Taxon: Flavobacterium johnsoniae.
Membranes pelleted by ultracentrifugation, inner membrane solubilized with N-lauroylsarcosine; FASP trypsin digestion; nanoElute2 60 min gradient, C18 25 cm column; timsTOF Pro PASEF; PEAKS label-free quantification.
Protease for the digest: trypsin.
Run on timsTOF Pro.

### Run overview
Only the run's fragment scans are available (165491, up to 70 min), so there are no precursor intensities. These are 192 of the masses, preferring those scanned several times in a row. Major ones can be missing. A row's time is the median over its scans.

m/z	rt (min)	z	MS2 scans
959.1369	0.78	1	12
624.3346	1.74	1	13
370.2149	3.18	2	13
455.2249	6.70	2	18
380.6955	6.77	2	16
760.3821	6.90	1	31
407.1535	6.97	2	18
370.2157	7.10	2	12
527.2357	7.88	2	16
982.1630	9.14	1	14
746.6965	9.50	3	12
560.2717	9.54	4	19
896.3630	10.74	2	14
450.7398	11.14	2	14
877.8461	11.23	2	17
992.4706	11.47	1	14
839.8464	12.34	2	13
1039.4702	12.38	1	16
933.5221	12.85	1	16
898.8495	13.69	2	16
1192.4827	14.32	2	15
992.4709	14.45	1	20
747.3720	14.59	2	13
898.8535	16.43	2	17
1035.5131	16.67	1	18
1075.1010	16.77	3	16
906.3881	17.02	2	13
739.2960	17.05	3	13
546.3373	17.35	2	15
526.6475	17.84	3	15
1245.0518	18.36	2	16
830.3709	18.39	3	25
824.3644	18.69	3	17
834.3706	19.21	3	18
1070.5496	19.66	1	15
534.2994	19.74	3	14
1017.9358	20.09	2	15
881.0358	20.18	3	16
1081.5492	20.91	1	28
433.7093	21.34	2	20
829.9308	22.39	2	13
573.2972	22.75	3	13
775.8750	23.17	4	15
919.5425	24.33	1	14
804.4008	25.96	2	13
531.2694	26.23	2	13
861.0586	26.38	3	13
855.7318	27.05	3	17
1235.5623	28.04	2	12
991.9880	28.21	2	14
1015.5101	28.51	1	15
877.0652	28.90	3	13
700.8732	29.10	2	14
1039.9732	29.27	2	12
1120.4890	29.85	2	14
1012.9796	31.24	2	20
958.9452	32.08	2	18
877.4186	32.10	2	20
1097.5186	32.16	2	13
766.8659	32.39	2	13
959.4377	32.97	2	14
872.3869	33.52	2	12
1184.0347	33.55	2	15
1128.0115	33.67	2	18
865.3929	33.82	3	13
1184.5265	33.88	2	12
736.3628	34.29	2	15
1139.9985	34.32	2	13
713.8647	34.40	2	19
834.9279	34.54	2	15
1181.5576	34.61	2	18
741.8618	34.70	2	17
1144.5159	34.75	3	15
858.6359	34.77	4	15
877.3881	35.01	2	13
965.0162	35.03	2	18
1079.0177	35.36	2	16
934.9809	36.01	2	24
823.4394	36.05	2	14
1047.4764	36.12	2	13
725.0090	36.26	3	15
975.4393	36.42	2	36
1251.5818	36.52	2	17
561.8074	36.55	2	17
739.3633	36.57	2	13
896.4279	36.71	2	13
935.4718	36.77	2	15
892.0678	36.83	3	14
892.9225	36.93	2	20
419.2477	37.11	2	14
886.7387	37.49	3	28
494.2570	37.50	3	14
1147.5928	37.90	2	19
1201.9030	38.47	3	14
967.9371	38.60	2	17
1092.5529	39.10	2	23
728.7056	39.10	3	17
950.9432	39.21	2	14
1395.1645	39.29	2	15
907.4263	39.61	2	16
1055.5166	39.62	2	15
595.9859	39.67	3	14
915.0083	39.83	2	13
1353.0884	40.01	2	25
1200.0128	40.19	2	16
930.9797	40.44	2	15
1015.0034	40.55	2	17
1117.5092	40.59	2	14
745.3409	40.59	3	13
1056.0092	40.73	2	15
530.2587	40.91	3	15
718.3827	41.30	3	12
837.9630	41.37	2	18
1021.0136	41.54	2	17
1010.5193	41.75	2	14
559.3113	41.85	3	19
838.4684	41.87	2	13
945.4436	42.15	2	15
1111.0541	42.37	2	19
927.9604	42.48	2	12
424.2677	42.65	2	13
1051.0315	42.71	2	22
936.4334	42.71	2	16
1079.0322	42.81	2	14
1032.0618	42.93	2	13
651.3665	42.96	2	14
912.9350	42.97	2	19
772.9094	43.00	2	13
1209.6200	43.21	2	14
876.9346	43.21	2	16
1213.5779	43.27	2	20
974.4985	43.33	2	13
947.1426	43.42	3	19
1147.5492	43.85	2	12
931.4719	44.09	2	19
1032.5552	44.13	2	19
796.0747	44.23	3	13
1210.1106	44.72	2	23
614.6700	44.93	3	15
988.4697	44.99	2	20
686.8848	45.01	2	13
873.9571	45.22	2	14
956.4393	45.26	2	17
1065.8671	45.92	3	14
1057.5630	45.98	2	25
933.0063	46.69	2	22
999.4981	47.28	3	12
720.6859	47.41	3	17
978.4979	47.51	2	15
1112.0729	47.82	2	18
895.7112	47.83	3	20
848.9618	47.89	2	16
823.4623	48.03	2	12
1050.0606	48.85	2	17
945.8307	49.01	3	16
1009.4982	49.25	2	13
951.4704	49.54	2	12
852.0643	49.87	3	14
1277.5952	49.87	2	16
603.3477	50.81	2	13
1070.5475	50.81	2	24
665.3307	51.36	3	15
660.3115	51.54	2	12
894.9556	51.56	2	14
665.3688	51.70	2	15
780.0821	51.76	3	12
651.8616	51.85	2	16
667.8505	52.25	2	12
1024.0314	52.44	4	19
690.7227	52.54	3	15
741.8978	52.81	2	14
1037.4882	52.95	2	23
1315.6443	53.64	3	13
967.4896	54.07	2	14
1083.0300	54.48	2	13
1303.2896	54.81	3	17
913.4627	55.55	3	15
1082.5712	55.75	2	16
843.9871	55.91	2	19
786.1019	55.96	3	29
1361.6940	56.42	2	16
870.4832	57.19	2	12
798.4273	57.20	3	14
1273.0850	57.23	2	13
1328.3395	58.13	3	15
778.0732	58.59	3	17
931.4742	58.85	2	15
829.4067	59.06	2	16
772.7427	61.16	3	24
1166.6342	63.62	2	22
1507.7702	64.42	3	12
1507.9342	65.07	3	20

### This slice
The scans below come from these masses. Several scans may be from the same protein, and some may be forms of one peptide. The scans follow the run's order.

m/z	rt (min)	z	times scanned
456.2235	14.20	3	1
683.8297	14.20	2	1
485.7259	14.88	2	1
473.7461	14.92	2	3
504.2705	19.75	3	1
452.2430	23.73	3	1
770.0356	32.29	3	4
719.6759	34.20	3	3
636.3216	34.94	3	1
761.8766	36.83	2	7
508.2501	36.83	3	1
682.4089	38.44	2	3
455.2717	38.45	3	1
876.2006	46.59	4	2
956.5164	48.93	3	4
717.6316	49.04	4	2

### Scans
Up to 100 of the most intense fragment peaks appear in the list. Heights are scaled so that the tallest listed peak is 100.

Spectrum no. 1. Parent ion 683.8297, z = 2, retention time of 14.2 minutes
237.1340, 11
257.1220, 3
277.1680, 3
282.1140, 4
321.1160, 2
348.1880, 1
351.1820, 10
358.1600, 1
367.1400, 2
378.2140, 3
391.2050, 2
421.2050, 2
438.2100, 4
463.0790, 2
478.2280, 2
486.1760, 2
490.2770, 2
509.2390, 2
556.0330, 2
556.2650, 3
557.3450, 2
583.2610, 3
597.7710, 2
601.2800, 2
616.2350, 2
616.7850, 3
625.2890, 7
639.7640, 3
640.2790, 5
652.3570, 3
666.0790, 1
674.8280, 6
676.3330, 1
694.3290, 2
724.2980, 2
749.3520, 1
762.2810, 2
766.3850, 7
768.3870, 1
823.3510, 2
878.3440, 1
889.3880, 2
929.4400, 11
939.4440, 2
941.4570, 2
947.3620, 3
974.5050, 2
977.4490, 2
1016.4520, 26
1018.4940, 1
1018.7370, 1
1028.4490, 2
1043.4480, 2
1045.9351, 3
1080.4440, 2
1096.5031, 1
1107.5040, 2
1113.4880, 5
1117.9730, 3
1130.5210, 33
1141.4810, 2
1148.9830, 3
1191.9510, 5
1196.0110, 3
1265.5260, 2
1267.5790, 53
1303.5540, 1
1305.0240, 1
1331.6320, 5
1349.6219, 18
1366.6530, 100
Fragment matches: 766.3850 = y(6)+, 929.4400 = y(7)+ +Y, 1130.5210 = y(9)+ +NS, 1267.5790 = y(10)+ +H, 237.1340 = b(2)+ +VH, 351.1820 = b(3)+ +N, 438.2100 = b(4)+ +S, 601.2800 = b(5)+ +Y, 358.1600 = b(6)++ +N, 977.4490 = b(8)+ +YV, 749.3520 = y(6)-NH3+, 1113.4880 = y(9)-NH3+, 625.2890 = y(10)-H2O++, 583.2610 = b(5)-H2O+, 674.8280 = p-H2O++, 1366.6530 = p+, 478.2280 = int. YVNT
Interpretation: VHNSYNYVNTR - confident
Source protein: Hypothetical lipoprotein (Fjoh_4779, A5FAI4)

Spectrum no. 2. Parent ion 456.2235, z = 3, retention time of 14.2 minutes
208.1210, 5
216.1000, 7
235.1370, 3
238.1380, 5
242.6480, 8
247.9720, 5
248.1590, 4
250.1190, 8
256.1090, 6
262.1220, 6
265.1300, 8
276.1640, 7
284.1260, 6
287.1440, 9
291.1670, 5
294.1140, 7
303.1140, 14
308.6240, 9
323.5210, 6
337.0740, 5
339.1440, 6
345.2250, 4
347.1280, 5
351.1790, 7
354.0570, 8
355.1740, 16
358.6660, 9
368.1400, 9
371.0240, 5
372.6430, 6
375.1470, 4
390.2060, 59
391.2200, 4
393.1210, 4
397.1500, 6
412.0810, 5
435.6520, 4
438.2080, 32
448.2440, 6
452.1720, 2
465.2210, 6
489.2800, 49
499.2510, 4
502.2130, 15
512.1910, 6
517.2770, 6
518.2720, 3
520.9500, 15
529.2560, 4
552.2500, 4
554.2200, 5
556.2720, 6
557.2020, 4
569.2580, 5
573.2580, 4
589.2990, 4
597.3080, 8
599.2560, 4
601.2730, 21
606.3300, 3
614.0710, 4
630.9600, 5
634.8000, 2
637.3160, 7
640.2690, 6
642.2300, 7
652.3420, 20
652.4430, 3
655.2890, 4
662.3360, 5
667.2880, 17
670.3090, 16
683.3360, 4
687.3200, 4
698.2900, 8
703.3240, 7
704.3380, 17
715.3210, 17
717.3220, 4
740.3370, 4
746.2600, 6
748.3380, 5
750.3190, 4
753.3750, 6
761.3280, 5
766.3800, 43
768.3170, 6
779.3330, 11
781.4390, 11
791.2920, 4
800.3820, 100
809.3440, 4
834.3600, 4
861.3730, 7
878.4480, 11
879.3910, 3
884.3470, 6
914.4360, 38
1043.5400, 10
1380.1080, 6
Same neutral mass as scan 1, at another charge and at about the same time. The peaks in common include scan 1's b(3)+, b(4)+, b(5)+ and y(6)+.
Fragment matches: 276.1640 = y(2)+ +TR, 390.2060 = y(3)+ +N, 489.2800 = y(4)+ +V, 652.3420 = y(5)+ +Y, 766.3800 = y(6)+ +N, 465.2210 = y(7)++ +Y, 351.1790 = b(3)+ +VHN, 438.2080 = b(4)+ +S, 601.2730 = b(5)+ +Y, 715.3210 = b(6)+ +N, 698.2900 = b(6)-NH3+, 687.3200 = a(6)+
Interpretation: VHNSYNYVNTR - confident
Source protein: Hypothetical lipoprotein (Fjoh_4779, A5FAI4)

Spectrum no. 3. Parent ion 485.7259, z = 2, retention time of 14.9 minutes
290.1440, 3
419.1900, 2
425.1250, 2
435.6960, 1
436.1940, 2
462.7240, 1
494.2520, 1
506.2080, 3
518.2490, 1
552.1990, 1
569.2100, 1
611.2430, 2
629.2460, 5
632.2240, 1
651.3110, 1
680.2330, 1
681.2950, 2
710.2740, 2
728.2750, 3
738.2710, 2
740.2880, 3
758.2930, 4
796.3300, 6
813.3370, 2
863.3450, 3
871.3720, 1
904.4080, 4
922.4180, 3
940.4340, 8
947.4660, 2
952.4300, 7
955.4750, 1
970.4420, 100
Fragment matches: 290.1440 = y(2)+ +DR, 419.1900 = y(3)+ +E, 518.2490 = y(4)+ +V, 758.2930 = y(6)+ +E[Cation:Al]S, 871.3720 = y(7)+ +I, 436.1940 = y(7)++, 681.2950 = b(6)+, 796.3300 = b(7)+ +D, 740.2880 = y(6)-H2O+, 970.4420 = p+
Interpretation: VIESVEDR + an aluminium ion in place of three protons (+23.958 Da) (site open) - tentative
Source protein: Hypothetical lipoprotein (Fjoh_4779, A5FAI4), if the peptide is right

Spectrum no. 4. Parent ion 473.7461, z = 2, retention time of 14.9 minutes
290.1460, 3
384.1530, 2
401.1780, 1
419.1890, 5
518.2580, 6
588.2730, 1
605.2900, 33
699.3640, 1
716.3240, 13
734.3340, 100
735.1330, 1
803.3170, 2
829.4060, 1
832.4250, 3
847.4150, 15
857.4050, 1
Fragment matches: 290.1460 = y(2)+ +DR, 419.1890 = y(3)+ +E, 518.2580 = y(4)+ +V, 605.2900 = y(5)+ +S, 734.3340 = y(6)+ +E, 847.4150 = y(7)+ +I, 401.1780 = y(3)-H2O+, 716.3240 = y(6)-H2O+, 829.4060 = y(7)-H2O+
Interpretation: VIESVEDR - confident
Source protein: Hypothetical lipoprotein (Fjoh_4779, A5FAI4)

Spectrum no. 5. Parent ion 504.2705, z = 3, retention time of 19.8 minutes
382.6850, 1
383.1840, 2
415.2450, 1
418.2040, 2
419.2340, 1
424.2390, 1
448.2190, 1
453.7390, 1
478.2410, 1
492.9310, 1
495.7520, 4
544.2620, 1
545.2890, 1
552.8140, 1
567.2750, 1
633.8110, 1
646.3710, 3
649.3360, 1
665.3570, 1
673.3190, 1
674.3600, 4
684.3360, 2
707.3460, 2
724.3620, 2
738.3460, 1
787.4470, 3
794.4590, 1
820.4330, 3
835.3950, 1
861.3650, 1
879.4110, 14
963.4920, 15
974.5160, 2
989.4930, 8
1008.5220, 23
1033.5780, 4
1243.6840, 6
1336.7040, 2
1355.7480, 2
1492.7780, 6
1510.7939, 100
Fragment matches: 419.2340 = y(6)++, 1033.5780 = y(8)+ +PV, 552.8140 = y(9)++ +A, 478.2410 = b(4)+, 674.3600 = b(6)+ +PV, 787.4470 = b(7)+ +I, 1336.7040 = b(11)+, 415.2450 = y(3)-NH3+, 707.3460 = y(5)-NH3+, 820.4330 = y(6)-NH3+, 1243.6840 = y(10)-NH3+, 646.3710 = a(6)+
Interpretation: SYRAPVIYETRR - fairly confident
Source protein: Hypothetical lipoprotein (Fjoh_4779, A5FAI4)

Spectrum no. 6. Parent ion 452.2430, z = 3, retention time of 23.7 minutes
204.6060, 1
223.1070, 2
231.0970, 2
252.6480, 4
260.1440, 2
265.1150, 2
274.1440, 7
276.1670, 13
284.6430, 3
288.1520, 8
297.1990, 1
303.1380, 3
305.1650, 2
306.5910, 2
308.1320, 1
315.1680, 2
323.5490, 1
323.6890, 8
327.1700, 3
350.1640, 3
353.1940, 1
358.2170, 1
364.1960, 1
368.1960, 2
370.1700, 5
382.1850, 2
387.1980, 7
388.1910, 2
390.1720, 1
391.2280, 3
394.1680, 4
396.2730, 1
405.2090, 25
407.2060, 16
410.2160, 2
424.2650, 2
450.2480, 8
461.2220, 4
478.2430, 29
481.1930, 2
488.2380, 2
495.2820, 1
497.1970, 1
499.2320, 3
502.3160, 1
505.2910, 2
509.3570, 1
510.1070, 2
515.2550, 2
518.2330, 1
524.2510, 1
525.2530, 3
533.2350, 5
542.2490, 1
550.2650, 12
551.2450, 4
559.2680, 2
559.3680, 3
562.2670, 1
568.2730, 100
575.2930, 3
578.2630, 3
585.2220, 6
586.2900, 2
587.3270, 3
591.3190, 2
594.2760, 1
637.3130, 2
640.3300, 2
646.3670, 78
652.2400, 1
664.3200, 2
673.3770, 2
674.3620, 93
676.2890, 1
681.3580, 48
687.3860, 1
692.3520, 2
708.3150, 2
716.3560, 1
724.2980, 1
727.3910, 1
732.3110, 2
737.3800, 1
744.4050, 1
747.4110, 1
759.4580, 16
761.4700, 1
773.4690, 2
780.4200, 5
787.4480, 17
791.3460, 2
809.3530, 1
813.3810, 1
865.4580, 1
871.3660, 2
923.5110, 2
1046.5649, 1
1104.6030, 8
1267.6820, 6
Relative to scan 5, the neutral mass is about 156.08 Da lighter. Recurring here: that scan's b(4)+, b(6)+ and b(7)+.
Fragment matches: 276.1670 = y(2)+ +TR, 405.2090 = y(3)+ +E, 568.2730 = y(4)+ +Y, 284.6430 = y(4)++, 681.3580 = y(5)+ +I, 780.4200 = y(6)+ +V, 1104.6030 = y(9)+ +RAP, 1267.6820 = y(10)+ +Y, 407.2060 = b(3)+ +SYR, 478.2430 = b(4)+ +A, 575.2930 = b(5)+ +P, 288.1520 = b(5)++, 674.3620 = b(6)+ +V, 787.4480 = b(7)+ +I, 387.1980 = y(3)-H2O+, 550.2650 = y(4)-H2O+, 551.2450 = y(4)-NH3+, 390.1720 = b(3)-NH3+, 461.2220 = b(4)-NH3+, 223.1070 = a(2)+, 450.2480 = a(4)+, 646.3670 = a(6)+, 231.0970 = int. ET, 424.2650 = int. RAPV
Interpretation: SYRAPVIYETR - confident
Source protein: Hypothetical lipoprotein (Fjoh_4779, A5FAI4)

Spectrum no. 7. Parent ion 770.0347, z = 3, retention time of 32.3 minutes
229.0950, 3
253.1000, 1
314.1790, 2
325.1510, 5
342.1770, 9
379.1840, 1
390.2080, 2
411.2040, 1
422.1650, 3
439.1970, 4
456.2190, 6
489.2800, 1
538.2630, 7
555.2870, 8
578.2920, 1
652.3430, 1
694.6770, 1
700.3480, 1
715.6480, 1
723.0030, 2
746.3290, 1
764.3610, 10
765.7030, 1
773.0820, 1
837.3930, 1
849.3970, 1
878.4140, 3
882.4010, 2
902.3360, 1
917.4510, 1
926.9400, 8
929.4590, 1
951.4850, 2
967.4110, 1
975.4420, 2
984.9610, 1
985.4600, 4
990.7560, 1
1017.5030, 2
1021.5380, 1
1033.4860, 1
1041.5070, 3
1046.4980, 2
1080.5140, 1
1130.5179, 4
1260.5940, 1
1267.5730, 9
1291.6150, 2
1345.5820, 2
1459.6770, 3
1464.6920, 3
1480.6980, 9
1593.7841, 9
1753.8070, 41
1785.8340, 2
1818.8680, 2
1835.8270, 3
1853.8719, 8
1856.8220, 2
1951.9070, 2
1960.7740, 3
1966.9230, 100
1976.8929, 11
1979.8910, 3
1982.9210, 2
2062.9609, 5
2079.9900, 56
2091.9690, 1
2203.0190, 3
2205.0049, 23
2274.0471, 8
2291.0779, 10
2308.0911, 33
Relative to scan 2, the neutral mass is about 941.43 Da heavier. Recurring here: that scan's y(3)+, y(4)+ and y(5)+.
Fragment matches: 390.2080 = y(3)+ +NTR, 489.2800 = y(4)+ +V, 652.3430 = y(5)+ +Y, 929.4590 = y(7)+ +YN, 1130.5179 = y(9)+ +NS, 1267.5730 = y(10)+ +H, 1480.6980 = y(12)+ +NV, 1593.7841 = y(13)+ +I, 1753.8070 = y(14)+ +C[Carbamidomethyl], 926.9400 = y(15)++ +V, 1966.9230 = y(16)+ +N, 2079.9900 = y(17)+ +I, 229.0950 = b(2)+ +NN, 342.1770 = b(3)+ +I, 456.2190 = b(4)+ +N, 555.2870 = b(5)+ +V, 1041.5070 = b(9)+, 1835.8270 = y(15)-NH3+, 975.4420 = y(16)-NH3++, 2062.9609 = y(17)-NH3+, 325.1510 = b(3)-NH3+, 439.1970 = b(4)-NH3+, 538.2630 = b(5)-NH3+, 314.1790 = a(3)+, 764.3610 = p-NH3+++, 2308.0911 = p+
Interpretation: NNINVC[Carbamidomethyl]INVHNSYNYVNTR - confident
Source protein: Hypothetical lipoprotein (Fjoh_4779, A5FAI4)

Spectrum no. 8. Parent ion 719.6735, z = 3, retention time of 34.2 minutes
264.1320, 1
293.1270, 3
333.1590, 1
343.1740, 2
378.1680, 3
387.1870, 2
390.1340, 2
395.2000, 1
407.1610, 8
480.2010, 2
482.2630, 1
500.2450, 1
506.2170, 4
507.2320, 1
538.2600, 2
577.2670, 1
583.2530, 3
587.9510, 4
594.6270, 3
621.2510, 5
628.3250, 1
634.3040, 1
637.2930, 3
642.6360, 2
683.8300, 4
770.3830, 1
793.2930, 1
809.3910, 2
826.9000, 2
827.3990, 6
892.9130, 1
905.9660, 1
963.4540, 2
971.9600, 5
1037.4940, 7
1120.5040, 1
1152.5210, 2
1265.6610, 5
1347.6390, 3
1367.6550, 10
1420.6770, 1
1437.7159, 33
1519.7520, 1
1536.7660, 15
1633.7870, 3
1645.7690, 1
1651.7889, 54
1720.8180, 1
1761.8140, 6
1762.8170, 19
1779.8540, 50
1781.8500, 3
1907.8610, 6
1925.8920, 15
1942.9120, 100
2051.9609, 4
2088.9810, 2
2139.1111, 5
Fragment matches: 538.2600 = y(4)+, 809.3910 = y(6)+ +RD, 1037.4940 = y(8)+ +VE, 1152.5210 = y(9)+ +D, 683.8300 = y(11)++ +TI, 1437.7159 = y(12)+ +A, 1536.7660 = y(13)+ +V, 1651.7889 = y(14)+ +D, 1779.8540 = y(15)+ +Q, 1942.9120 = y(16)+ +Y, 971.9600 = y(16)++, 378.1680 = b(3)+ +DVY, 506.2170 = b(4)+ +Q, 621.2510 = b(5)+ +D, 1120.5040 = b(10)+, 1420.6770 = y(12)-NH3+, 1519.7520 = y(13)-NH3+, 1633.7870 = y(14)-H2O+, 1761.8140 = y(15)-H2O+, 1762.8170 = y(15)-NH3+, 1925.8920 = y(16)-NH3+, 963.4540 = y(16)-NH3++, 387.1870 = int. DVAT, 500.2450 = int. DVER
Interpretation: DVYQDVATIDVERDNYNK - confident
Source protein: Hypothetical lipoprotein (Fjoh_4779, A5FAI4)

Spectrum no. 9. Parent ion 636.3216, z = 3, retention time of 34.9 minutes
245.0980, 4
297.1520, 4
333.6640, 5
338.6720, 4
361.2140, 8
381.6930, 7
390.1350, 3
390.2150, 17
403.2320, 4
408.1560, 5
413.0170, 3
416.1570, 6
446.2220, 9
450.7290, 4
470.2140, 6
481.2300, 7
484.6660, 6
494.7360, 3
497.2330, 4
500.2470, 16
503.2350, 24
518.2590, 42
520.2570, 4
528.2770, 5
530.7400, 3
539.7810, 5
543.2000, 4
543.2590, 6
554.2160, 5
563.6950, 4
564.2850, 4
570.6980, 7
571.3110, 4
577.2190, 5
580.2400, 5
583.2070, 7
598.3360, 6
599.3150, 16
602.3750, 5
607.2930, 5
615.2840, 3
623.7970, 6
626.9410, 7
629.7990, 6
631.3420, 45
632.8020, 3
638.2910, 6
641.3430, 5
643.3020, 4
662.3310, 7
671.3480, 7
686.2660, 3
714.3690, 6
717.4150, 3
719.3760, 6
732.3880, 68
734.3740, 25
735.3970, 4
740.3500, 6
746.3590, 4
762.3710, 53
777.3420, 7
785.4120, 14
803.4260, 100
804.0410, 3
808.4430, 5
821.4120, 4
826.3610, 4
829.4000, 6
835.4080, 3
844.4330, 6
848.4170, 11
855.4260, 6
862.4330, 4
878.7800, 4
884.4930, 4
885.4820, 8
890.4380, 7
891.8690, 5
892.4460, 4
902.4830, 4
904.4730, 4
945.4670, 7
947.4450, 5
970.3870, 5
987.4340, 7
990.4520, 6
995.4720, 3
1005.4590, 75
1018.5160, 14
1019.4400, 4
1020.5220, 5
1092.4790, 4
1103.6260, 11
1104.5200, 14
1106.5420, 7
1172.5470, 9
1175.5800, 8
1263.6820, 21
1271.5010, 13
Fragment matches: 403.2320 = y(3)+ +VER, 518.2590 = y(4)+ +D, 631.3420 = y(5)+ +I, 732.3880 = y(6)+ +T, 803.4260 = y(7)+ +A, 500.2470 = b(4)+, 599.3150 = b(5)+ +V, 762.3710 = b(6)+ +Y, 381.6930 = b(6)++, 890.4380 = b(7)+ +Q, 1005.4590 = b(8)+ +D, 503.2350 = b(8)++, 1175.5800 = b(10)+ +VA, 785.4120 = y(7)-H2O+, 564.2850 = y(10)-H2O++
Interpretation: LDRDVYQDVATIDVER - confident
Source protein: Hypothetical lipoprotein (Fjoh_4779, A5FAI4)

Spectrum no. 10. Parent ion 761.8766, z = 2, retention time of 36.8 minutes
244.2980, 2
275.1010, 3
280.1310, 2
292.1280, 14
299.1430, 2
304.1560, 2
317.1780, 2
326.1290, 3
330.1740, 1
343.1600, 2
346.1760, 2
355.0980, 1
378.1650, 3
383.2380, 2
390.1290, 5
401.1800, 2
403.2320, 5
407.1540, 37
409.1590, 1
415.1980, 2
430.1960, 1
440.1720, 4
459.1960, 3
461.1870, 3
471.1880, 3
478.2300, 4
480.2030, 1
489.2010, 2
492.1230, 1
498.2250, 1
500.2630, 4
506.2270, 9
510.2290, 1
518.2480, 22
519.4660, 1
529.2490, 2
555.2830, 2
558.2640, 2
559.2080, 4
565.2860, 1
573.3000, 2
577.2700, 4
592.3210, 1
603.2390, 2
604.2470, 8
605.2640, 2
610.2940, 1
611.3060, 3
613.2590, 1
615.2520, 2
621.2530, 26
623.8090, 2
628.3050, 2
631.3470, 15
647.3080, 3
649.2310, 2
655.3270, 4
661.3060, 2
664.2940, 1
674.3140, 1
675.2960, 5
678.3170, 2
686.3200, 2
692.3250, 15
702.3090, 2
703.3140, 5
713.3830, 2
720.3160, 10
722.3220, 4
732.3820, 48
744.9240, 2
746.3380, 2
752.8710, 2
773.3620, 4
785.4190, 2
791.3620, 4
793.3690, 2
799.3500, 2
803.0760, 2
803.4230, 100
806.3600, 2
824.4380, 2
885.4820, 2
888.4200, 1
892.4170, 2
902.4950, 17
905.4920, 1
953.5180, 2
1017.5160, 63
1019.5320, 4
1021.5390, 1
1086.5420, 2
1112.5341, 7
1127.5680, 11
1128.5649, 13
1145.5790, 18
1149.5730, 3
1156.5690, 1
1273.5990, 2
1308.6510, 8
Compared with scan 9, this peptide measures about 384.20 Da lighter. Recurring here: that scan's y(3)+, y(4)+, y(5)+, y(6)+ and y(7)+. Shifted by that mass: that scan's b(6)+ to 378.1650 (b(3)+ here), b(7)+ to 506.2270 (b(4)+ here), b(8)+ to 621.2530 (b(5)+ here), b(10)+ to 791.3620 (b(7)+ here).
Fragment matches: 304.1560 = y(2)+ +ER, 403.2320 = y(3)+ +V, 518.2480 = y(4)+ +D, 631.3470 = y(5)+ +I, 732.3820 = y(6)+ +T, 803.4230 = y(7)+ +A, 902.4950 = y(8)+ +V, 1017.5160 = y(9)+ +D, 1145.5790 = y(10)+ +Q, 573.3000 = y(10)++, 1308.6510 = y(11)+ +Y, 378.1650 = b(3)+ +DVY, 506.2270 = b(4)+ +Q, 621.2530 = b(5)+ +D, 720.3160 = b(6)+ +V, 791.3620 = b(7)+ +A, 892.4170 = b(8)+ +T, 785.4190 = y(7)-H2O+, 885.4820 = y(8)-NH3+, 500.2630 = y(9)-H2O++, 1127.5680 = y(10)-H2O+, 1128.5649 = y(10)-NH3+, 489.2010 = b(4)-NH3+, 603.2390 = b(5)-H2O+, 702.3090 = b(6)-H2O+, 478.2300 = a(4)+, 692.3250 = a(6)+, 752.8710 = p-H2O++, 292.1280 = int. YQ, 343.1600 = int. QDV, 407.1540 = int. YQD
Interpretation: DVYQDVATIDVER - confident
Source protein: Hypothetical lipoprotein (Fjoh_4779, A5FAI4)

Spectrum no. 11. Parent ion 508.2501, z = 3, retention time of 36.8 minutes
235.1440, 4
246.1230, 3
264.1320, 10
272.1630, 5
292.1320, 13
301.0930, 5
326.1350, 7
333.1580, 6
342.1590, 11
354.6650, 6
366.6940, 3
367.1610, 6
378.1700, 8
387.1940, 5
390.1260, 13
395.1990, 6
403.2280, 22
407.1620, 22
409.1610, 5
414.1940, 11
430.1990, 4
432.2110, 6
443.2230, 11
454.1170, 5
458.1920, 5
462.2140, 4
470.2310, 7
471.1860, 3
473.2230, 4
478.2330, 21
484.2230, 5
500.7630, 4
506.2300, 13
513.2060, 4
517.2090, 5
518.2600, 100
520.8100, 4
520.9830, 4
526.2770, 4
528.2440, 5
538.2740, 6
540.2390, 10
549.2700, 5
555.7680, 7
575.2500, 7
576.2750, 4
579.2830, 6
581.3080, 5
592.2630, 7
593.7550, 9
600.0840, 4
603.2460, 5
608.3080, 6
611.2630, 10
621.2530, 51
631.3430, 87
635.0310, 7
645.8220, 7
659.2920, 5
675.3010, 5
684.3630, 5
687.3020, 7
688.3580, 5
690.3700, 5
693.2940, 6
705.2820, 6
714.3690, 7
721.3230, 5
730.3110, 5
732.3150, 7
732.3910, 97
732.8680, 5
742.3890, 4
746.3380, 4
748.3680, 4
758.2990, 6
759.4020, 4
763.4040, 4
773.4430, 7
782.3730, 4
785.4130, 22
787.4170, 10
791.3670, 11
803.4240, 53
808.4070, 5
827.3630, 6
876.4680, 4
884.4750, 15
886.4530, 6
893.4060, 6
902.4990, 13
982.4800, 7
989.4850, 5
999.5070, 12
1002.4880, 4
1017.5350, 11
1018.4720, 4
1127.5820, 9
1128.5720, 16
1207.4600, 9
Same neutral mass as scan 10, at another charge and at about the same time. Recurring here: that scan's b(7)+, y(3)+, y(4)+, y(5)+, y(6)+, y(7)+, y(8)+ and y(9)+.
Fragment matches: 403.2280 = y(3)+ +VER, 518.2600 = y(4)+ +D, 631.3430 = y(5)+ +I, 732.3910 = y(6)+ +T, 366.6940 = y(6)++, 803.4240 = y(7)+ +A, 902.4990 = y(8)+ +V, 1017.5350 = y(9)+ +D, 378.1700 = b(3)+ +DVY, 506.2300 = b(4)+ +Q, 621.2530 = b(5)+ +D, 791.3670 = b(7)+ +VA, 714.3690 = y(6)-H2O+, 785.4130 = y(7)-H2O+, 884.4750 = y(8)-H2O+, 999.5070 = y(9)-H2O+, 1127.5820 = y(10)-H2O+, 1128.5720 = y(10)-NH3+, 645.8220 = y(11)-H2O++, 603.2460 = b(5)-H2O+, 478.2330 = a(4)+, 272.1630 = int. VAT, 292.1320 = int. YQ
Interpretation: DVYQDVATIDVER - confident
Source protein: Hypothetical lipoprotein (Fjoh_4779, A5FAI4)

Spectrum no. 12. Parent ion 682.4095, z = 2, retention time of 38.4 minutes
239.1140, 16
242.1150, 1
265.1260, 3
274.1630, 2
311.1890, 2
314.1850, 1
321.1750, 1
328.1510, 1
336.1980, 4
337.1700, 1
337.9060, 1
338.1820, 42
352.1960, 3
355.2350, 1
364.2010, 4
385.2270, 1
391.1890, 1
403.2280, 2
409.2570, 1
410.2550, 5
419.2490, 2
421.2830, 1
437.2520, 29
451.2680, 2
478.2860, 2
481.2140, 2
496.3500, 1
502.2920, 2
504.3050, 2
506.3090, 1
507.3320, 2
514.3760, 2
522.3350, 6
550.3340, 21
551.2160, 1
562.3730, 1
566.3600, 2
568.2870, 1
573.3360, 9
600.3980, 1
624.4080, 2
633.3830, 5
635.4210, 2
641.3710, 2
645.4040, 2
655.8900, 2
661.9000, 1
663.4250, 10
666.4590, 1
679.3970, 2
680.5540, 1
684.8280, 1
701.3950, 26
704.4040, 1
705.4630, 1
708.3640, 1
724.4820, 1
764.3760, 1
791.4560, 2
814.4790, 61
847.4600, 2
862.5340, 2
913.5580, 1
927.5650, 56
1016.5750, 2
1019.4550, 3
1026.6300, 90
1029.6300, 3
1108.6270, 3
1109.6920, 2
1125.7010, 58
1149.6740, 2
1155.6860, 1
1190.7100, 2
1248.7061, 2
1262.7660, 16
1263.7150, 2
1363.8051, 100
Fragment matches: 403.2280 = y(3)+ +LDR, 502.2920 = y(4)+ +V, 573.3360 = y(5)+ +A, 701.3950 = y(6)+ +Q, 814.4790 = y(7)+ +I, 927.5650 = y(8)+ +I, 1026.6300 = y(9)+ +V, 1125.7010 = y(10)+ +V, 1262.7660 = y(11)+ +H, 239.1140 = b(2)+ +TH, 338.1820 = b(3)+ +V, 437.2520 = b(4)+ +V, 550.3340 = b(5)+ +I, 663.4250 = b(6)+ +I, 645.4040 = b(6)-H2O+, 409.2570 = a(4)+, 635.4210 = a(6)+, 1363.8051 = p+, 355.2350 = int. IIQ
Interpretation: THVVIIQAVLDR - confident
Source protein: Hypothetical lipoprotein (Fjoh_4779, A5FAI4)

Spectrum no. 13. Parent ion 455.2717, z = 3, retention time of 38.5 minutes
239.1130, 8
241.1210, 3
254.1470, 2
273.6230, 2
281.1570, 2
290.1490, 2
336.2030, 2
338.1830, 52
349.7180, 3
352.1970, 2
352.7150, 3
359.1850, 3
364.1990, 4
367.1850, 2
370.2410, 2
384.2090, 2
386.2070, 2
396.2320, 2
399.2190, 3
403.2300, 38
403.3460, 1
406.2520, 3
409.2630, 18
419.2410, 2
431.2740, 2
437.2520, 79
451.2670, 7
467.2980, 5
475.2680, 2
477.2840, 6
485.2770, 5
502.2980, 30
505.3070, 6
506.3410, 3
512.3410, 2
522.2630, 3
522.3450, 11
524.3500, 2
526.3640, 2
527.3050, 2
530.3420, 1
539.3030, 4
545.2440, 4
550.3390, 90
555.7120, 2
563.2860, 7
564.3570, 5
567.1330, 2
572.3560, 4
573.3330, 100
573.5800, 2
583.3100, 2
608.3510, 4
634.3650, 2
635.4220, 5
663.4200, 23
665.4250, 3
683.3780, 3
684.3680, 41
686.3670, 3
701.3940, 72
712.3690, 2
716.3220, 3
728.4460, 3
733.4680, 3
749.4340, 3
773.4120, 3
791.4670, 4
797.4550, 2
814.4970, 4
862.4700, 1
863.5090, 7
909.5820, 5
The same neutral mass as scan 12, in a different charge state and at about the same time. Shared peaks include that scan's b(3)+, b(4)+, b(5)+, b(6)+, y(3)+, y(4)+, y(5)+ and y(6)+.
Fragment matches: 290.1490 = y(2)+ +DR, 403.2300 = y(3)+ +L, 502.2980 = y(4)+ +V, 573.3330 = y(5)+ +A, 701.3940 = y(6)+ +Q, 239.1130 = b(2)+ +TH, 338.1830 = b(3)+ +V, 437.2520 = b(4)+ +V, 550.3390 = b(5)+ +I, 663.4200 = b(6)+ +I, 791.4670 = b(7)+ +Q, 386.2070 = y(3)-NH3+, 485.2770 = y(4)-NH3+, 683.3780 = y(6)-H2O+, 684.3680 = y(6)-NH3+, 797.4550 = y(7)-NH3+, 505.3070 = y(9)-NH3++, 419.2410 = b(4)-H2O+, 635.4220 = a(6)+, 336.2030 = int. HVV
Interpretation: THVVIIQAVLDR - confident
Source protein: Hypothetical lipoprotein (Fjoh_4779, A5FAI4)

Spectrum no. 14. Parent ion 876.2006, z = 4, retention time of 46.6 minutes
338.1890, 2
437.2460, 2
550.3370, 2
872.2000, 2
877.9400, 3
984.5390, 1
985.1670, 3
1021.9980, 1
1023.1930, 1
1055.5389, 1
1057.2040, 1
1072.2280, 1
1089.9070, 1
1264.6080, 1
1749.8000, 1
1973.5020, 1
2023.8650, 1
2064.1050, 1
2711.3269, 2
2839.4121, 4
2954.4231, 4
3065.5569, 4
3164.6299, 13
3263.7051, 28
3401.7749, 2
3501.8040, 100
Compared with scan 12, the neutral mass is about 2137.97 Da heavier. Recurring here: scan 12's b(3)+, b(4)+ and b(5)+. Shifted by that mass: scan 12's y(5)+ to 2711.3269 (y(23)+ here), y(6)+ to 2839.4121 (y(24)+ here), y(8)+ to 3065.5569 (y(26)+ here), y(9)+ to 3164.6299 (y(27)+ here), y(10)+ to 3263.7051 (y(28)+ here).
Fragment matches: 2711.3269 = y(23)+, 2839.4121 = y(24)+ +Q, 3065.5569 = y(26)+ +II, 3164.6299 = y(27)+ +V, 1055.5389 = y(27)+++, 3263.7051 = y(28)+ +V, 338.1890 = b(3)+ +THV, 437.2460 = b(4)+ +V, 550.3370 = b(5)+ +I, 3501.8040 = p+
Interpretation: THVVIIQAVLDRDVYQDVATIDVERDNYNK - tentative
Source protein: Hypothetical lipoprotein (Fjoh_4779, A5FAI4), if the peptide is right

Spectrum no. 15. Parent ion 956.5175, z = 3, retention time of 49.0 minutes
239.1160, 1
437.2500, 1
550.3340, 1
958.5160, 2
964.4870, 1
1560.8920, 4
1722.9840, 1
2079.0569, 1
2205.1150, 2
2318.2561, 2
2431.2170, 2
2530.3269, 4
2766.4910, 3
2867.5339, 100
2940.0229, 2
Relative to scan 12, the neutral mass is about 1503.73 Da heavier. Recurring here: that scan's b(2)+, b(4)+ and b(5)+. Moved by the same mass: that scan's y(6)+ to 2205.1150 (y(19)+ here), y(9)+ to 2530.3269 (y(22)+ here), y(11)+ to 2766.4910 (y(24)+ here).
Fragment matches: 2205.1150 = y(19)+, 2530.3269 = y(22)+ +VII, 2766.4910 = y(24)+ +HV, 239.1160 = b(2)+ +TH, 437.2500 = b(4)+ +VV, 550.3340 = b(5)+ +I, 1722.9840 = b(15)+, 2867.5339 = p+
Interpretation: THVVIIQAVLDRDVYQDVATIDVER - fairly confident
Source protein: Hypothetical lipoprotein (Fjoh_4779, A5FAI4)

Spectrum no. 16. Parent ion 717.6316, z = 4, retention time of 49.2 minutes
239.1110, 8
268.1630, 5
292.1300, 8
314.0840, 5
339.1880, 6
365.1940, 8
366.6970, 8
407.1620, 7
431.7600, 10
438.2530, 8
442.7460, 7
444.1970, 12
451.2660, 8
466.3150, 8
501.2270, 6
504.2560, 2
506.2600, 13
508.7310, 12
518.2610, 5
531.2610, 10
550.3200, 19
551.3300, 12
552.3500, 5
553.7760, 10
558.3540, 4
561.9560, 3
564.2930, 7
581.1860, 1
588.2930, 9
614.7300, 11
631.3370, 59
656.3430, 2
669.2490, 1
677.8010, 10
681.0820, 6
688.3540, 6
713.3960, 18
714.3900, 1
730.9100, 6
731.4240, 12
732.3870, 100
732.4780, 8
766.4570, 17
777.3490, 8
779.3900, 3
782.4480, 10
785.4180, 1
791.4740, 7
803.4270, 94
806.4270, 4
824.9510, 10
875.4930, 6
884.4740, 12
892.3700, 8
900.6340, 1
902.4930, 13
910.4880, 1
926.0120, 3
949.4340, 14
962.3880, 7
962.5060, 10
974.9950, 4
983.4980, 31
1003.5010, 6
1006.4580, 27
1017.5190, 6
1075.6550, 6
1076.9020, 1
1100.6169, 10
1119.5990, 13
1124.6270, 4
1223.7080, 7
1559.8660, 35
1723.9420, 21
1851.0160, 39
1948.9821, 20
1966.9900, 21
Compared with scan 9, the neutral mass is about 960.55 Da heavier. The peaks in common include that scan's y(4)+, y(5)+, y(6)+ and y(7)+. Moved by the same mass: scan 9's b(5)+ to 1559.8660 (b(14)+ here), b(7)+ to 1851.0160 (b(16)+ here).
Fragment matches: 518.2610 = y(4)+, 631.3370 = y(5)+ +I, 732.3870 = y(6)+ +T, 366.6970 = y(6)++, 803.4270 = y(7)+ +A, 902.4930 = y(8)+ +V, 1017.5190 = y(9)+ +D, 1003.5010 = y(17)++, 239.1110 = b(2)+ +TH, 791.4740 = b(7)+, 431.7600 = b(8)++ +A, 730.9100 = b(13)++, 1559.8660 = b(14)+ +V, 1851.0160 = b(16)+ +YQ, 926.0120 = b(16)++, 501.2270 = y(4)-NH3+, 714.3900 = y(6)-H2O+, 785.4180 = y(7)-H2O+, 884.4740 = y(8)-H2O+, 442.7460 = y(8)-H2O++, 564.2930 = y(10)-H2O++, 1948.9821 = b(17)-NH3+, 974.9950 = b(17)-NH3++, 292.1300 = int. YQ
Interpretation: THVVIIQAVLDRDVYQDVATIDVER - fairly confident
Source protein: Hypothetical lipoprotein (Fjoh_4779, A5FAI4)

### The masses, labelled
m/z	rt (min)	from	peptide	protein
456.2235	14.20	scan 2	VHNSYNYVNTR	Hypothetical lipoprotein (A5FAI4)
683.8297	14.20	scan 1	VHNSYNYVNTR	Hypothetical lipoprotein (A5FAI4)
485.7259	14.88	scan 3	VIESVEDR + an aluminium ion in place of three protons (+23.958 Da) (site open) (only a guess)	Hypothetical lipoprotein (A5FAI4), if the peptide is right
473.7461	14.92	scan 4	VIESVEDR	Hypothetical lipoprotein (A5FAI4)
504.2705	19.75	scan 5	SYRAPVIYETRR	Hypothetical lipoprotein (A5FAI4)
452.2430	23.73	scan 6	SYRAPVIYETR	Hypothetical lipoprotein (A5FAI4)
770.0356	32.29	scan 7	NNINVC[Carbamidomethyl]INVHNSYNYVNTR	Hypothetical lipoprotein (A5FAI4)
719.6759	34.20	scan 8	DVYQDVATIDVERDNYNK	Hypothetical lipoprotein (A5FAI4)
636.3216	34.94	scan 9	LDRDVYQDVATIDVER	Hypothetical lipoprotein (A5FAI4)
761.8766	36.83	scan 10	DVYQDVATIDVER	Hypothetical lipoprotein (A5FAI4)
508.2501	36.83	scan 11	DVYQDVATIDVER	Hypothetical lipoprotein (A5FAI4)
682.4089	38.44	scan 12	THVVIIQAVLDR	Hypothetical lipoprotein (A5FAI4)
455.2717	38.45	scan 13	THVVIIQAVLDR	Hypothetical lipoprotein (A5FAI4)
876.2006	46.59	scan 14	THVVIIQAVLDRDVYQDVATIDVERDNYNK (uncertain)	Hypothetical lipoprotein (A5FAI4), if the peptide is right
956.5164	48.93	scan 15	THVVIIQAVLDRDVYQDVATIDVER	Hypothetical lipoprotein (A5FAI4)
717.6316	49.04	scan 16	THVVIIQAVLDRDVYQDVATIDVER	Hypothetical lipoprotein (A5FAI4)

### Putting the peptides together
- Scans 1, 2, 4, 5, 6, 7, 8, 9, 10, 11, 12, 13, 15 and 16: 10 peptides of Hypothetical lipoprotein (Fjoh_4779, A5FAI4). These scans cover residues 82-119, 185-203 and 205-216 of its 425 residues. Scans 3 and 14 may belong here too.